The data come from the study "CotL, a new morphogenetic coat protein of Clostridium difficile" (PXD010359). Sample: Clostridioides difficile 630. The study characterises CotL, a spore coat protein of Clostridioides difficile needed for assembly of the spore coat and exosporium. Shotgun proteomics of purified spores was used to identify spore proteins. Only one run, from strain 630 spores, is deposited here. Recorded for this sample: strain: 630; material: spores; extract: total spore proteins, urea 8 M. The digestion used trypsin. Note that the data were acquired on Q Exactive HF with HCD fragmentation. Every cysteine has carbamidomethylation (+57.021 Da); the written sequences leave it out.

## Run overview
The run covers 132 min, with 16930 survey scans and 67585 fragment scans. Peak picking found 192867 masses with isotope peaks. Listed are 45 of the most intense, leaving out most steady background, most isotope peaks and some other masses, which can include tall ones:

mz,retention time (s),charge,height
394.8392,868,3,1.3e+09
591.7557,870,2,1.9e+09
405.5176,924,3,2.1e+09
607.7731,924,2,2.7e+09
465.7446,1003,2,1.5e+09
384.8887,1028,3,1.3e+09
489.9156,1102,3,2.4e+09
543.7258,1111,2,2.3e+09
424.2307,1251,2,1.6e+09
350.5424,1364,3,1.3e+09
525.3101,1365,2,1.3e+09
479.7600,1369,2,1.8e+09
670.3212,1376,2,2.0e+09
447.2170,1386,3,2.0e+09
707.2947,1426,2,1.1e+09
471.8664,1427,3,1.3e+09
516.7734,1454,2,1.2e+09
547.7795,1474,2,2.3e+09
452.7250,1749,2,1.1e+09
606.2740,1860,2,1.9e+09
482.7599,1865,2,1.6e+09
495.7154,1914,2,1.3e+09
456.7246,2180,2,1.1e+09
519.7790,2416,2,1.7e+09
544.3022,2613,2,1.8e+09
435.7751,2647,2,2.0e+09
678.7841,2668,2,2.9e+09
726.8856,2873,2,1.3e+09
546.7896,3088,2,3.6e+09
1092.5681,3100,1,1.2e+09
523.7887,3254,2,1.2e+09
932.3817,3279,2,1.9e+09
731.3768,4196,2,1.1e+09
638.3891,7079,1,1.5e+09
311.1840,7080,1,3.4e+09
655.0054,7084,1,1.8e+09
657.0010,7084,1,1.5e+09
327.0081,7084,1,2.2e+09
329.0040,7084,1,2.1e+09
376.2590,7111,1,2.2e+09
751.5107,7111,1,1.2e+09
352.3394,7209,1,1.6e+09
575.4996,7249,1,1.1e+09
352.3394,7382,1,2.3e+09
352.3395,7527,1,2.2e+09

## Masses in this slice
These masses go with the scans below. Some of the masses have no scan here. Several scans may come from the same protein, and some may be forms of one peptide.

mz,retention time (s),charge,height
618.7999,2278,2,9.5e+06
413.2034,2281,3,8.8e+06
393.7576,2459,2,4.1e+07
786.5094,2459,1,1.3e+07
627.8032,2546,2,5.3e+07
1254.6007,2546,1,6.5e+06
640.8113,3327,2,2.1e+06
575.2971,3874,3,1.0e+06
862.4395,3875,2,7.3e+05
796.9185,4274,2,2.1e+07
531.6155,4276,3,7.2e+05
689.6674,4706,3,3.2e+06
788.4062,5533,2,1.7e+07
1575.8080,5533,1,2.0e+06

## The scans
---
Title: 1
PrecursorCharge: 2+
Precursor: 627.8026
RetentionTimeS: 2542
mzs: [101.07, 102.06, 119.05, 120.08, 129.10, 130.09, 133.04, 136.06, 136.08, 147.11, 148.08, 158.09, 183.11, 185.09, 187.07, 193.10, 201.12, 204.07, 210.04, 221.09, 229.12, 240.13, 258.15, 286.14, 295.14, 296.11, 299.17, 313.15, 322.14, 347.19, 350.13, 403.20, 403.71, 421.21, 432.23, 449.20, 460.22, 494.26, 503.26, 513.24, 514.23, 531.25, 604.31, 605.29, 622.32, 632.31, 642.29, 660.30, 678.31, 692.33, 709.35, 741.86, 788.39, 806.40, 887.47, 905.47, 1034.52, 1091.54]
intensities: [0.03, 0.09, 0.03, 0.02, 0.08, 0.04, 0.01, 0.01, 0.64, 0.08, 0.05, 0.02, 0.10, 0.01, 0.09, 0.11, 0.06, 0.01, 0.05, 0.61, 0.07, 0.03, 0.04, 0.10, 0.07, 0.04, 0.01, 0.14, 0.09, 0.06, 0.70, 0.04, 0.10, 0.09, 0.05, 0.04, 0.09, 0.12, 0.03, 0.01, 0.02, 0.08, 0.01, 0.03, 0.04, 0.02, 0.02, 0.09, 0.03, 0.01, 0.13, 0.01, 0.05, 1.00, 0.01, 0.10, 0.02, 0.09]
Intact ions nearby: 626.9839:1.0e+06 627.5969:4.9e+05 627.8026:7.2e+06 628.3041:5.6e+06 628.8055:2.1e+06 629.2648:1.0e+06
Top hit: YGEVPSQFAEK 0.99
Source protein: Elongation factor G (EF-G) (fusA1, Q18CA6)
Marked peaks:
m/z 101.07: immonium Q
m/z 102.06: immonium E
m/z 120.08: immonium F
m/z 129.10: y1-H2O
m/z 130.09: y1-NH3
m/z 136.08: immonium Y
m/z 147.11: y1
m/z 185.09: PS internal
m/z 187.07: GE internal
m/z 193.10: a2
m/z 201.12: EV-CO internal
m/z 221.09: b2
m/z 229.12: EV internal
m/z 258.15: y2-H2O
m/z 286.14: GEV internal
m/z 295.14: PSQ-H2O internal
m/z 313.15: PSQ internal
m/z 322.14: a3
m/z 347.19: y3
m/z 350.13: b3
m/z 403.71: y7²⁺
m/z 421.21: a4
m/z 449.20: b4
m/z 460.22: PSQF internal
m/z 494.26: y4
m/z 531.25: PSQFA internal
m/z 604.31: y5-H2O
m/z 605.29: y5-NH3
m/z 622.32: y5
m/z 660.30: PSQFAE internal
m/z 692.33: y6-NH3
m/z 709.35: y6
m/z 788.39: y7-H2O
m/z 806.40: y7
m/z 887.47: y8-H2O
m/z 905.47: y8
m/z 1034.52: y9
m/z 1091.54: y10

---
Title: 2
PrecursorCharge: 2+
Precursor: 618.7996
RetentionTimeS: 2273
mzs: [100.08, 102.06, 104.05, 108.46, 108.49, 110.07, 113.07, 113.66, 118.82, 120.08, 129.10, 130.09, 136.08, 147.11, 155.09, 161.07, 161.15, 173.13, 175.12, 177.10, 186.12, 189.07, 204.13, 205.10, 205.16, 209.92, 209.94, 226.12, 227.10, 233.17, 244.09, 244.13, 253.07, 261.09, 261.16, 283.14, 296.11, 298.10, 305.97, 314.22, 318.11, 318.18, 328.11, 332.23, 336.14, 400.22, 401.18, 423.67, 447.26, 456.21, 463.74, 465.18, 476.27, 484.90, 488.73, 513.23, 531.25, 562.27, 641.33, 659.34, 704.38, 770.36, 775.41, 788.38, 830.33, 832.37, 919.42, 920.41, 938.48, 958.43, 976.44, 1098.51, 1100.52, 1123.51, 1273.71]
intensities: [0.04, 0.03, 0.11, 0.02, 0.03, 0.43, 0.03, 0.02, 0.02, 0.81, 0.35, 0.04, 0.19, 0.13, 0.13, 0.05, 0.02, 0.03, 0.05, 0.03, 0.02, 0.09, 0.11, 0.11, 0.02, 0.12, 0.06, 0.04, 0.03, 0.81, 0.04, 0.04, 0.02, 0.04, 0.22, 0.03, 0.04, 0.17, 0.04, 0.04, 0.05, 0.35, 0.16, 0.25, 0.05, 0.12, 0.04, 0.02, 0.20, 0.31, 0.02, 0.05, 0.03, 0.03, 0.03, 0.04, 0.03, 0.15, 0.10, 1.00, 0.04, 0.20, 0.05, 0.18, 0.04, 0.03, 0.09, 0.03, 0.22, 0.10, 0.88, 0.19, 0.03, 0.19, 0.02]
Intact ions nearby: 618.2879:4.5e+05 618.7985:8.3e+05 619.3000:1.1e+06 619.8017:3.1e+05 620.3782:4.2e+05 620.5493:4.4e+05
Top hit: IFGMEPDDKGK 0.99
Source protein: Elongation factor G (EF-G) (fusA1, Q18CA6)
Marked peaks:
m/z 102.06: immonium E
m/z 104.05: immonium M
m/z 120.08: immonium F
m/z 129.10: y1-H2O
m/z 130.09: y1-NH3
m/z 147.11: y1
m/z 161.07: GM-CO internal
m/z 177.10: FG-CO internal
m/z 186.12: y2-H2O
m/z 189.07: GM internal
m/z 204.13: y2
m/z 205.10: FG internal
m/z 227.10: EP internal
m/z 233.17: a2
m/z 244.13: DK internal
m/z 261.09: ME internal
m/z 261.16: b2
m/z 314.22: y3-H2O
m/z 318.11: GME internal
m/z 318.18: b3
m/z 328.11: PDD internal
m/z 332.23: y3
m/z 336.14: FGM internal
m/z 447.26: y4
m/z 456.21: PDDK internal
m/z 465.18: FGME internal
m/z 488.73: y9²⁺
m/z 513.23: PDDKG internal
m/z 641.33: y6-H2O
m/z 659.34: y6
m/z 770.36: y7-H2O
m/z 788.38: y7
m/z 919.42: y8
m/z 958.43: y9-H2O
m/z 976.44: y9
m/z 1123.51: y10
Probably mixed in: HCYAVEAVMR (2+), giving y1 175.12, b2 298.10, y4 476.27, y6 704.38, y7 775.41, y8 938.48, y9 1098.51

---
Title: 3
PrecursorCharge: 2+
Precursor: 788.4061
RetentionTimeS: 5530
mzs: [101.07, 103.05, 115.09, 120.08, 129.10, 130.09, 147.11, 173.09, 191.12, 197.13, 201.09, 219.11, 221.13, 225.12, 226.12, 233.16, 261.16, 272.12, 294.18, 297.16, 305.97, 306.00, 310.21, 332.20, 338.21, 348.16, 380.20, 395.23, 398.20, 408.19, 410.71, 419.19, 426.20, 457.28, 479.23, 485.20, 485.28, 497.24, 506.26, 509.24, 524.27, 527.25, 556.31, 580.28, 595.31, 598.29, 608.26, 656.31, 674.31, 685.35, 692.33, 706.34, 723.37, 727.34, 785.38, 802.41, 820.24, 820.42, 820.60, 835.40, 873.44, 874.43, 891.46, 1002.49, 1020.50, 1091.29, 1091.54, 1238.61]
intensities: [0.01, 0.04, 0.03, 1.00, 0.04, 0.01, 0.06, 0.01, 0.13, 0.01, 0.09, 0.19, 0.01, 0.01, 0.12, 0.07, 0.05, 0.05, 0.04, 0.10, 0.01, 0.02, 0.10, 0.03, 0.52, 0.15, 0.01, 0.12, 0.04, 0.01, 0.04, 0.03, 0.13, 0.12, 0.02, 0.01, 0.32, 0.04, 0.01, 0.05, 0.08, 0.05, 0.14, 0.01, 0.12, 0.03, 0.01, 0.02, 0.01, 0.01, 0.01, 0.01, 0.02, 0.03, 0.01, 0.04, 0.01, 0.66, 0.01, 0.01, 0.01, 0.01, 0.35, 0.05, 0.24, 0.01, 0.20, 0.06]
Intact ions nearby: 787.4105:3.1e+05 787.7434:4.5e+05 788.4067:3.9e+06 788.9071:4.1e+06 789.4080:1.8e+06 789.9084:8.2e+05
Top hit: (pyro)-QIIFAEAPQAETFK 0.99
Source protein: Elongation factor G (EF-G) (fusA1, Q18CA6)
Marked peaks:
m/z 101.07: immonium Q
m/z 120.08: immonium F
m/z 129.10: y1-H2O
m/z 130.09: y1-NH3
m/z 147.11: y1
m/z 173.09: AE-CO internal
m/z 191.12: FA-CO internal
m/z 197.13: a2
m/z 201.09: AE internal
m/z 219.11: FA internal
m/z 225.12: b2
m/z 226.12: PQ internal
m/z 233.16: IF-CO internal
m/z 261.16: IF internal
m/z 272.12: AEA internal
m/z 294.18: y2
m/z 297.16: APQ internal
m/z 310.21: a3
m/z 332.20: IFA internal
m/z 338.21: b3
m/z 348.16: FAE internal
m/z 395.23: y3
m/z 410.71: y7²⁺
m/z 419.19: FAEA internal
m/z 426.20: EAPQ internal
m/z 457.28: a4
m/z 485.28: b4
m/z 506.26: y4-H2O
m/z 524.27: y4
m/z 527.25: PQAET internal
m/z 556.31: b5
m/z 595.31: y5
m/z 674.31: PQAETF internal
m/z 706.34: y6-NH3
m/z 723.37: y6
m/z 802.41: y7-H2O
m/z 820.42: y7
m/z 873.44: y8-H2O
m/z 874.43: y8-NH3
m/z 891.46: y8
m/z 1002.49: y9-H2O
m/z 1020.50: y9
m/z 1091.54: y10
m/z 1238.61: y11

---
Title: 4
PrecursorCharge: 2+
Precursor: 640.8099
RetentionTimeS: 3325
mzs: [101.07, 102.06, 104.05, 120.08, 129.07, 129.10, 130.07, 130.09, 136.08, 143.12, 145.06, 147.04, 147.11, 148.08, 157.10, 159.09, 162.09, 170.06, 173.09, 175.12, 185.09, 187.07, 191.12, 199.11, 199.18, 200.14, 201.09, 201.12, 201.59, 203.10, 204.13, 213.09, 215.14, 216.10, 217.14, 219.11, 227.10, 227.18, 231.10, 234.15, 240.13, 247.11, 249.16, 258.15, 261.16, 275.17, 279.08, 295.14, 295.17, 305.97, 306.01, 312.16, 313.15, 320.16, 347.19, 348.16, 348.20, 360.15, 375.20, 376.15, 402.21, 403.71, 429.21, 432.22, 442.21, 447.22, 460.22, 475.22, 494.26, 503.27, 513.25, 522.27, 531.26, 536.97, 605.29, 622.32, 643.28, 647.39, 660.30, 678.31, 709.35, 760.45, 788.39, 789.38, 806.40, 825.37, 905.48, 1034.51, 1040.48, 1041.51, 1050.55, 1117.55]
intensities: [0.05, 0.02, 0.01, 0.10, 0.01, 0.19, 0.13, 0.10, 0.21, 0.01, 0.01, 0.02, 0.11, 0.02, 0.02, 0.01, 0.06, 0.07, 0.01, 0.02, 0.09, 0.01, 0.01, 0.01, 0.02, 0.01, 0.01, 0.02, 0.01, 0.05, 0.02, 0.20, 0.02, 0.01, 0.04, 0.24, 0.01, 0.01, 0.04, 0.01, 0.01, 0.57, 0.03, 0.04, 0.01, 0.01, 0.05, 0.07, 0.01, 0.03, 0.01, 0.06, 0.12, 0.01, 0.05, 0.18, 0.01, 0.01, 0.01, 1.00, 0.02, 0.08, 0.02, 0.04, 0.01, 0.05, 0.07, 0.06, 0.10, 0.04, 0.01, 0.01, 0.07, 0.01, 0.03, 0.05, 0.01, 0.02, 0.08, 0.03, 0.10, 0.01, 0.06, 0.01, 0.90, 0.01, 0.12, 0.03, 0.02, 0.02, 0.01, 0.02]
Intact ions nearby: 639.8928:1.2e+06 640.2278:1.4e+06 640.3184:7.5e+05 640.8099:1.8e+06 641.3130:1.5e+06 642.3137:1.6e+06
Compared with scan 1, the neutral mass is about 26.01 Da heavier. Shared peaks include scan 1's y3, y4, y5, y6, y7, y7²⁺, y8 and y9. Shifted by that mass: that scan's b2 to 247.11, b3 to 376.15, b4 to 475.22.
Top hit: (+26)-YGEVPSQFAEK 0.80
Source protein: Elongation factor G (EF-G) (fusA1, Q18CA6), if the peptide is right
Marked peaks:
m/z 101.07: immonium Q
m/z 102.06: immonium E
m/z 120.08: immonium F
m/z 129.10: y1-H2O
m/z 130.09: y1-NH3
m/z 136.08: immonium Y
m/z 147.11: y1
m/z 157.10: PS-CO internal
m/z 162.09: a1
m/z 173.09: AE-CO internal
m/z 185.09: PS internal
m/z 187.07: GE internal
m/z 201.09: AE internal
m/z 216.10: SQ internal
m/z 219.11: a2
m/z 247.11: b2
m/z 258.15: y2-H2O
m/z 295.14: PSQ-H2O internal
m/z 313.15: PSQ internal
m/z 347.19: y3
m/z 348.16: a3
m/z 376.15: b3
m/z 403.71: y7²⁺
m/z 447.22: a4
m/z 460.22: PSQF internal
m/z 475.22: b4
m/z 494.26: y4
m/z 531.26: PSQFA internal
m/z 605.29: y5-NH3
m/z 622.32: y5
m/z 660.30: PSQFAE internal
m/z 709.35: y6
m/z 788.39: y7-H2O
m/z 789.38: y7-NH3
m/z 806.40: y7
m/z 905.48: y8
m/z 1034.51: y9

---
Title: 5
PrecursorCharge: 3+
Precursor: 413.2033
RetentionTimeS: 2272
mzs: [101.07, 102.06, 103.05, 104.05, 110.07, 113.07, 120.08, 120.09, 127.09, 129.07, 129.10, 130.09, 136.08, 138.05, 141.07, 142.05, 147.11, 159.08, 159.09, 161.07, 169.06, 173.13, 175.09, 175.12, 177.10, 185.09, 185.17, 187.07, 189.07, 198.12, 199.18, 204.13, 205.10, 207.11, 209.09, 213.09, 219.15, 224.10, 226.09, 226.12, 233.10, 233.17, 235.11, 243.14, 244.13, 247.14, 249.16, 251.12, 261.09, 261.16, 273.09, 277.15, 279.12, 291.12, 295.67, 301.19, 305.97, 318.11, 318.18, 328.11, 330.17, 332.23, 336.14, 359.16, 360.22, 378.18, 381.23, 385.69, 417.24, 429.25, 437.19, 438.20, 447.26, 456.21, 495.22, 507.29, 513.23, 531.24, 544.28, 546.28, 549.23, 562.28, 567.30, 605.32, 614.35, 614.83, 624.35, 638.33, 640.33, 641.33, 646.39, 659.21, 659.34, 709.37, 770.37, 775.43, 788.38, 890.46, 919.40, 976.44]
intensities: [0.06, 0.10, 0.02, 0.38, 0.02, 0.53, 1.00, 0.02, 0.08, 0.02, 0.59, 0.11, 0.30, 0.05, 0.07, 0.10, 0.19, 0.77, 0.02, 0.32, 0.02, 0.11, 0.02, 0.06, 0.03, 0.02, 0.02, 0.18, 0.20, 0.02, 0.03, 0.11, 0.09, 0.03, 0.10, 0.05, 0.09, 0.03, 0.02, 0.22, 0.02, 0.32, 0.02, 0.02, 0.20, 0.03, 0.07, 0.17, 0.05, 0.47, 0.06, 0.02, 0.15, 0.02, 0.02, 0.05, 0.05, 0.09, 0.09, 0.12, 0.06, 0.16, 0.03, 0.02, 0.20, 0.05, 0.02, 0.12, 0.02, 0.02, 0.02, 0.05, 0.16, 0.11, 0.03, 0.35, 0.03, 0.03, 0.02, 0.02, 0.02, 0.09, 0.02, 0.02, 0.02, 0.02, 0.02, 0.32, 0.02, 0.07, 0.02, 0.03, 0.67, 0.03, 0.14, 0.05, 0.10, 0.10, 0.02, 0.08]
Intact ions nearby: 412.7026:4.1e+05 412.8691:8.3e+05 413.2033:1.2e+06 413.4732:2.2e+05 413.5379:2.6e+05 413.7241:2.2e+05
Top hit: IFGMEPDDKGK selected as M+1 0.99
Source protein: Elongation factor G (EF-G) (fusA1, Q18CA6)
Marked peaks:
m/z 102.06: immonium E
m/z 104.05: immonium M
m/z 120.08: immonium F
m/z 129.10: y1-H2O
m/z 130.09: y1-NH3
m/z 147.11: y1
m/z 204.13: y2
m/z 233.17: a2
m/z 261.16: b2
m/z 318.11: GME internal
m/z 318.18: b3
m/z 328.11: PDD internal
m/z 330.17: y6²⁺
m/z 332.23: y3
m/z 336.14: FGM internal
m/z 359.16: DDK internal
m/z 385.69: y7-H2O²⁺
m/z 429.25: y4-H2O
m/z 447.26: y4
m/z 456.21: PDDK internal
m/z 513.23: PDDKG internal
m/z 544.28: y5-H2O
m/z 562.28: y5
m/z 641.33: y6-H2O
m/z 659.34: y6
m/z 770.37: y7-H2O
m/z 788.38: y7
m/z 919.40: y8
m/z 976.44: y9

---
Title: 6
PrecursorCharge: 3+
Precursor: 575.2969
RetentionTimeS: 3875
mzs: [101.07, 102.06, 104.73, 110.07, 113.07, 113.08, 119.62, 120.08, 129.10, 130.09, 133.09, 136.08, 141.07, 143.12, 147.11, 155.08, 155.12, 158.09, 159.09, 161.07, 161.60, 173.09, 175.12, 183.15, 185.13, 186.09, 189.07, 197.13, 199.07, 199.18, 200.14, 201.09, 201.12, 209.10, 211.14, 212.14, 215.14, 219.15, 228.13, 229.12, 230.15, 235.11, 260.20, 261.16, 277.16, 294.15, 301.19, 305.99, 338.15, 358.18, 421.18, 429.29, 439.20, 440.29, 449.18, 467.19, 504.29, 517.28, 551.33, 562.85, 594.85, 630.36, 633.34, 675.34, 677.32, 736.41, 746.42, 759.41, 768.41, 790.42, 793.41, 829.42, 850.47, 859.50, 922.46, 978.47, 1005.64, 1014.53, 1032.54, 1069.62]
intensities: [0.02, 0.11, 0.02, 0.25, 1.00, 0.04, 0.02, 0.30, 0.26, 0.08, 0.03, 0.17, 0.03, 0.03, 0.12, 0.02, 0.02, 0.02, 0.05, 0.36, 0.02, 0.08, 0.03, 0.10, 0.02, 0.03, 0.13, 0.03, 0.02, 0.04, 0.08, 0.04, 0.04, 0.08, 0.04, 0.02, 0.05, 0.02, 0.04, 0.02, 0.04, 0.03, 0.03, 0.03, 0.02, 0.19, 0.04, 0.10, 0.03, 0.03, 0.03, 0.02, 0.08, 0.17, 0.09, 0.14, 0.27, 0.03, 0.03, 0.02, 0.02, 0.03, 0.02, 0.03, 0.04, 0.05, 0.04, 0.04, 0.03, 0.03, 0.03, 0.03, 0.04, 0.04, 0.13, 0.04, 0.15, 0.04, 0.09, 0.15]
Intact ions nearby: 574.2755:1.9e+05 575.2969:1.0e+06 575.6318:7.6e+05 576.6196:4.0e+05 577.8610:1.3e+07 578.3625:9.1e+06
Top hit: GMEEAHPILLEPIM(ox)K 0.99
Source protein: Elongation factor G (EF-G) (fusA1, Q18CA6)
Marked peaks:
m/z 102.06: immonium E
m/z 110.07: immonium H
m/z 129.10: y1-H2O
m/z 130.09: y1-NH3
m/z 147.11: y1
m/z 161.07: a2
m/z 189.07: b2
m/z 230.15: y2-CH4SO
m/z 294.15: y2
m/z 338.15: EAH internal
m/z 440.29: y4-CH4SO
m/z 467.19: EEAH internal
m/z 504.29: y4
m/z 594.85: y10-H2O²⁺
m/z 630.36: y11-H2O²⁺
m/z 633.34: y5
m/z 736.41: y13-CH4SO²⁺
m/z 746.42: y6
m/z 759.41: y13-H2O²⁺
m/z 768.41: y13²⁺
m/z 859.50: y7
m/z 978.47: b9
m/z 1005.64: y9-CH4SO
m/z 1069.62: y9

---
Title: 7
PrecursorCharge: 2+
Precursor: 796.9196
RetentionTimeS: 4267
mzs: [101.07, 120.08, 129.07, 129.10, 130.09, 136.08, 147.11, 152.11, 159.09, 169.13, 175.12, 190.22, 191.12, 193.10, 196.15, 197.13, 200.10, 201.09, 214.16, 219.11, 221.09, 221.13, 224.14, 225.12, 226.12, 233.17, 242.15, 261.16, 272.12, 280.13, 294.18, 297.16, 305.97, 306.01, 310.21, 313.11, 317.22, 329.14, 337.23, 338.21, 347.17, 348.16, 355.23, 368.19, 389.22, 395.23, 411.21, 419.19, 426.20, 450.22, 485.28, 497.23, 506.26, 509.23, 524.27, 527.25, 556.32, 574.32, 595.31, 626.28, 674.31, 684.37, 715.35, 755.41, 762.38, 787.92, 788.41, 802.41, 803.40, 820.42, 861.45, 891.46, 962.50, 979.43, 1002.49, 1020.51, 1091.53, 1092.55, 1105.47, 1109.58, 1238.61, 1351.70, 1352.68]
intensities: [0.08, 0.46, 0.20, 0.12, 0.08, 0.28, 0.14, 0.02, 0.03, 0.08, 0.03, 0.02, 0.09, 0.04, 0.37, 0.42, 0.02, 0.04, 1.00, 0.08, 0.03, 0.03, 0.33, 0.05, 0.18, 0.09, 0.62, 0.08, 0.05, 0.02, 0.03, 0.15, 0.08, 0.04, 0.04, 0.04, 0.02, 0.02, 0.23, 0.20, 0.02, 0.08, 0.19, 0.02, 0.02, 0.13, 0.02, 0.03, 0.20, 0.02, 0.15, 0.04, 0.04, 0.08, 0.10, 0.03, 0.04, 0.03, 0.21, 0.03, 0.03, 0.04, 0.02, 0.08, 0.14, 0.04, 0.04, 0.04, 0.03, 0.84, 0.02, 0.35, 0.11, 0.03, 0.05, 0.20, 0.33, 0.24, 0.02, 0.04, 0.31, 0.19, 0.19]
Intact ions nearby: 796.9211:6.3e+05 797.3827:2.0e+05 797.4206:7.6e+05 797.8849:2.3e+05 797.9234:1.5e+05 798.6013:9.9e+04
Against scan 3, this peptide measures about 17.03 Da heavier. The peaks in common include that scan's y3, y4, y5, y7, y8, y9, y10 and y11. Moved by the same mass: that scan's b2 to 242.15, b3 to 355.23.
Top hit: QIIFAEAPQAETFK 0.99
Source protein: Elongation factor G (EF-G) (fusA1, Q18CA6)
Marked peaks:
m/z 101.07: a1
m/z 120.08: immonium F
m/z 129.10: y1-H2O
m/z 130.09: y1-NH3
m/z 147.11: y1
m/z 191.12: FA-CO internal
m/z 200.10: QA internal
m/z 201.09: AE internal
m/z 214.16: a2
m/z 219.11: FA internal
m/z 224.14: b2-H2O
m/z 225.12: b2-NH3
m/z 226.12: PQ internal
m/z 233.17: IF-CO internal
m/z 242.15: b2
m/z 261.16: IF internal
m/z 272.12: AEA internal
m/z 294.18: y2
m/z 297.16: APQ internal
m/z 329.14: QAE internal
m/z 337.23: b3-H2O
m/z 338.21: b3-NH3
m/z 348.16: FAE internal
m/z 355.23: b3
m/z 368.19: APQA internal
m/z 395.23: y3
m/z 419.19: FAEA internal
m/z 426.20: EAPQ internal
m/z 485.28: b4-NH3
m/z 506.26: y4-H2O
m/z 524.27: y4
m/z 556.32: b5-NH3
m/z 595.31: y5
m/z 674.31: PQAETF internal
m/z 684.37: b6-H2O
m/z 755.41: b7-H2O
m/z 787.92: p-H2O²⁺
m/z 788.41: p-NH3²⁺
m/z 802.41: y7-H2O
m/z 803.40: y7-NH3
m/z 820.42: y7
m/z 891.46: y8
m/z 1002.49: y9-H2O
m/z 1020.51: y9
m/z 1091.53: y10
m/z 1238.61: y11
m/z 1351.70: y12
Probably mixed in: YGYTFTVGMGAEAVK (2+), giving b2 221.09, y3 317.22, y6 574.32, y10 962.50, y11 1109.58

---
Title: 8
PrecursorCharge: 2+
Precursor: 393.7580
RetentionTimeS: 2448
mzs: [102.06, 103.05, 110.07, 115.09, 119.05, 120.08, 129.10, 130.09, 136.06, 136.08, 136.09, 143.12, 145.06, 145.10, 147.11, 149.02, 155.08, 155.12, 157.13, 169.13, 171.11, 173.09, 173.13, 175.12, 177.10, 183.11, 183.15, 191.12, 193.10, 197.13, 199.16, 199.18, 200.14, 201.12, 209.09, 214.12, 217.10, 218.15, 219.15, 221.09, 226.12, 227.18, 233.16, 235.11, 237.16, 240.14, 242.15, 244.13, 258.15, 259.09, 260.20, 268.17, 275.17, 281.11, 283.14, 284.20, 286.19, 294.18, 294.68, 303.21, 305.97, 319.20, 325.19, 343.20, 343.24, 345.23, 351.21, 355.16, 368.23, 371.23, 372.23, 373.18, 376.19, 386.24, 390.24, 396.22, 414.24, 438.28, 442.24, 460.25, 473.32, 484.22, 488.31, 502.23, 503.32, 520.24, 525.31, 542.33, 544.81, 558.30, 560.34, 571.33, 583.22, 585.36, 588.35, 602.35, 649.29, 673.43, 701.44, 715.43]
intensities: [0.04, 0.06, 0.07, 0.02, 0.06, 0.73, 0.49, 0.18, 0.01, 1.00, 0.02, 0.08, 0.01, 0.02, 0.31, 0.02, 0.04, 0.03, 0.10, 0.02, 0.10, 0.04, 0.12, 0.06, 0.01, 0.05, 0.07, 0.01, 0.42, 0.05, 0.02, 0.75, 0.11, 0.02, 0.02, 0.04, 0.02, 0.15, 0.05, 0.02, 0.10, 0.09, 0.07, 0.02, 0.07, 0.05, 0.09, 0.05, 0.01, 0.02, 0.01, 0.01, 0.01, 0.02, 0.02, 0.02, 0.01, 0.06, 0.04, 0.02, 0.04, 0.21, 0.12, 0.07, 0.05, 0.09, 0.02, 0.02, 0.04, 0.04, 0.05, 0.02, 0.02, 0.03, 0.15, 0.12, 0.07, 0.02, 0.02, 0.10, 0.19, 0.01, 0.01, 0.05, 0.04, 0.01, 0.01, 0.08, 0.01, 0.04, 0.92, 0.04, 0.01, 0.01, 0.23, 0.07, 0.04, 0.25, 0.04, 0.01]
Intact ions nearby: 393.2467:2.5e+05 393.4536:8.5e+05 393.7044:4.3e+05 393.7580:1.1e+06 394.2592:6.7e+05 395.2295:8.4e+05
Top hit: IIGLATAK 0.99
Source protein: Elongation factor G (EF-G) (fusA1, Q18CA6)
Marked peaks:
m/z 129.10: y1-H2O
m/z 130.09: y1-NH3
m/z 147.11: y1
m/z 199.18: a2
m/z 200.14: y2-H2O
m/z 201.12: y2-NH3
m/z 218.15: y2
m/z 226.12: ATA-H2O internal
m/z 227.18: b2
m/z 242.15: GLA internal
m/z 244.13: ATA internal
m/z 284.20: b3
m/z 319.20: y3
m/z 343.20: GLAT internal
m/z 372.23: y4-H2O
m/z 390.24: y4
m/z 503.32: y5
m/z 542.33: y6-H2O
m/z 560.34: y6
m/z 673.43: y7

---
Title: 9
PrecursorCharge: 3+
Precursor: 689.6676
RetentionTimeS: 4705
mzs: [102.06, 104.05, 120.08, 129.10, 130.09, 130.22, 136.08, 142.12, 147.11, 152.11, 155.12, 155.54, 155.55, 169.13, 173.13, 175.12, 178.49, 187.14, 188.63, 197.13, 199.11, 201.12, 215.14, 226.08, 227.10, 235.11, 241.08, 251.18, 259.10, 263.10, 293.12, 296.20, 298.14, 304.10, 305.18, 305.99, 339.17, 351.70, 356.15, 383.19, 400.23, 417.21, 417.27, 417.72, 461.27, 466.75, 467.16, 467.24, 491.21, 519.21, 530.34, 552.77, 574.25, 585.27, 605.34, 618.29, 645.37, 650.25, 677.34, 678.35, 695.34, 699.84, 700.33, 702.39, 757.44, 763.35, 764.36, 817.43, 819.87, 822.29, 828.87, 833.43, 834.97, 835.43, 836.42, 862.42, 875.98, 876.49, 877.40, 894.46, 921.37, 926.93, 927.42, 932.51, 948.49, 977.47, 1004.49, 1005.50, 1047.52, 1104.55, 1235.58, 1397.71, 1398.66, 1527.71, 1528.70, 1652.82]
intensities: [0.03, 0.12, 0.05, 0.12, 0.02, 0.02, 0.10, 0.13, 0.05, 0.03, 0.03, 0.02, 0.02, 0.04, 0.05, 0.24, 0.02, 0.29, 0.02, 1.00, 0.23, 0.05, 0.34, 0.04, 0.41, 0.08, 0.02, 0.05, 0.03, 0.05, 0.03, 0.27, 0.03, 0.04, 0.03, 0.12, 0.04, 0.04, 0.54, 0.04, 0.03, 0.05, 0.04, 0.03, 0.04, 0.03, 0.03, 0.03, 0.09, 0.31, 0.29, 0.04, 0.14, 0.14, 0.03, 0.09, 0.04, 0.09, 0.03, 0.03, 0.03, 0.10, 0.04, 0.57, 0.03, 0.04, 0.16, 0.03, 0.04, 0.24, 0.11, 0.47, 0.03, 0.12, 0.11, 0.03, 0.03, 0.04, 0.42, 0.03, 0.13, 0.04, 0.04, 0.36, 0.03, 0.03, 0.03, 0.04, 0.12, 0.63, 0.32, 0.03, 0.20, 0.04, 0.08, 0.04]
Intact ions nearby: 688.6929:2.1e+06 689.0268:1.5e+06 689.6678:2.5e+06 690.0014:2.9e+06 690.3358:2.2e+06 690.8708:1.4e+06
Top hit: ITVPEEYMGDVMGDINKR 0.99
Source protein: Elongation factor G (EF-G) (fusA1, Q18CA6)
Marked peaks:
m/z 102.06: immonium E
m/z 104.05: immonium M
m/z 136.08: immonium Y
m/z 173.13: TV-CO internal
m/z 175.12: y1
m/z 187.14: a2
m/z 197.13: b2-H2O
m/z 199.11: PE-CO internal
m/z 201.12: TV internal
m/z 215.14: b2
m/z 227.10: PE internal
m/z 293.12: EY internal
m/z 296.20: b3-H2O
m/z 304.10: MGD internal
m/z 351.70: y6²⁺
m/z 356.15: PEE internal
m/z 400.23: y3-NH3
m/z 466.75: y8²⁺
m/z 467.16: YMGD internal
m/z 519.21: PEEY internal
m/z 530.34: y4
m/z 552.77: y10²⁺
m/z 585.27: y15³⁺
m/z 618.29: y11²⁺
m/z 645.37: y5
m/z 650.25: PEEYM internal
m/z 699.84: y12²⁺
m/z 702.39: y6
m/z 764.36: y13²⁺
m/z 819.87: y14-H2O²⁺
m/z 828.87: y14²⁺
m/z 833.43: y7
m/z 877.40: y15²⁺
m/z 926.93: y16²⁺
m/z 932.51: y8
m/z 977.47: y17²⁺
m/z 1047.52: y9
m/z 1104.55: y10
m/z 1235.58: y11
m/z 1398.66: y12
m/z 1527.71: y13

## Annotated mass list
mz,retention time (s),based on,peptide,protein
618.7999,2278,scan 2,IFGMEPDDKGK,fusA1
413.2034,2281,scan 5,IFGMEPDDKGK selected as M+1,fusA1
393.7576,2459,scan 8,IIGLATAK,fusA1
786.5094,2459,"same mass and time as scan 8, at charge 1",IIGLATAK,fusA1
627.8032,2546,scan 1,YGEVPSQFAEK,fusA1
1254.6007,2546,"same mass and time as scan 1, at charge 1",YGEVPSQFAEK,fusA1
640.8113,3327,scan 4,(+26)-YGEVPSQFAEK (uncertain),"fusA1, if the peptide is right"
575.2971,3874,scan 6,GMEEAHPILLEPIM(ox)K,fusA1
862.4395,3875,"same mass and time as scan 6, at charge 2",GMEEAHPILLEPIM(ox)K,fusA1
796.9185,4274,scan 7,QIIFAEAPQAETFK,fusA1
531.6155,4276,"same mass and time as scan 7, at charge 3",QIIFAEAPQAETFK,fusA1
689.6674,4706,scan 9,ITVPEEYMGDVMGDINKR,fusA1
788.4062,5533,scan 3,(pyro)-QIIFAEAPQAETFK,fusA1
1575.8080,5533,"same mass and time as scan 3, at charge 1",(pyro)-QIIFAEAPQAETFK,fusA1

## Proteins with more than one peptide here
- Scans 1, 2, 3, 5, 6, 7, 8 and 9: 6 peptides of Elongation factor G (EF-G) (fusA1, Q18CA6). These scans cover residues 540-554, 557-574, 578-602 and 624-642 of its 642 residues. Scan 4 may belong here too.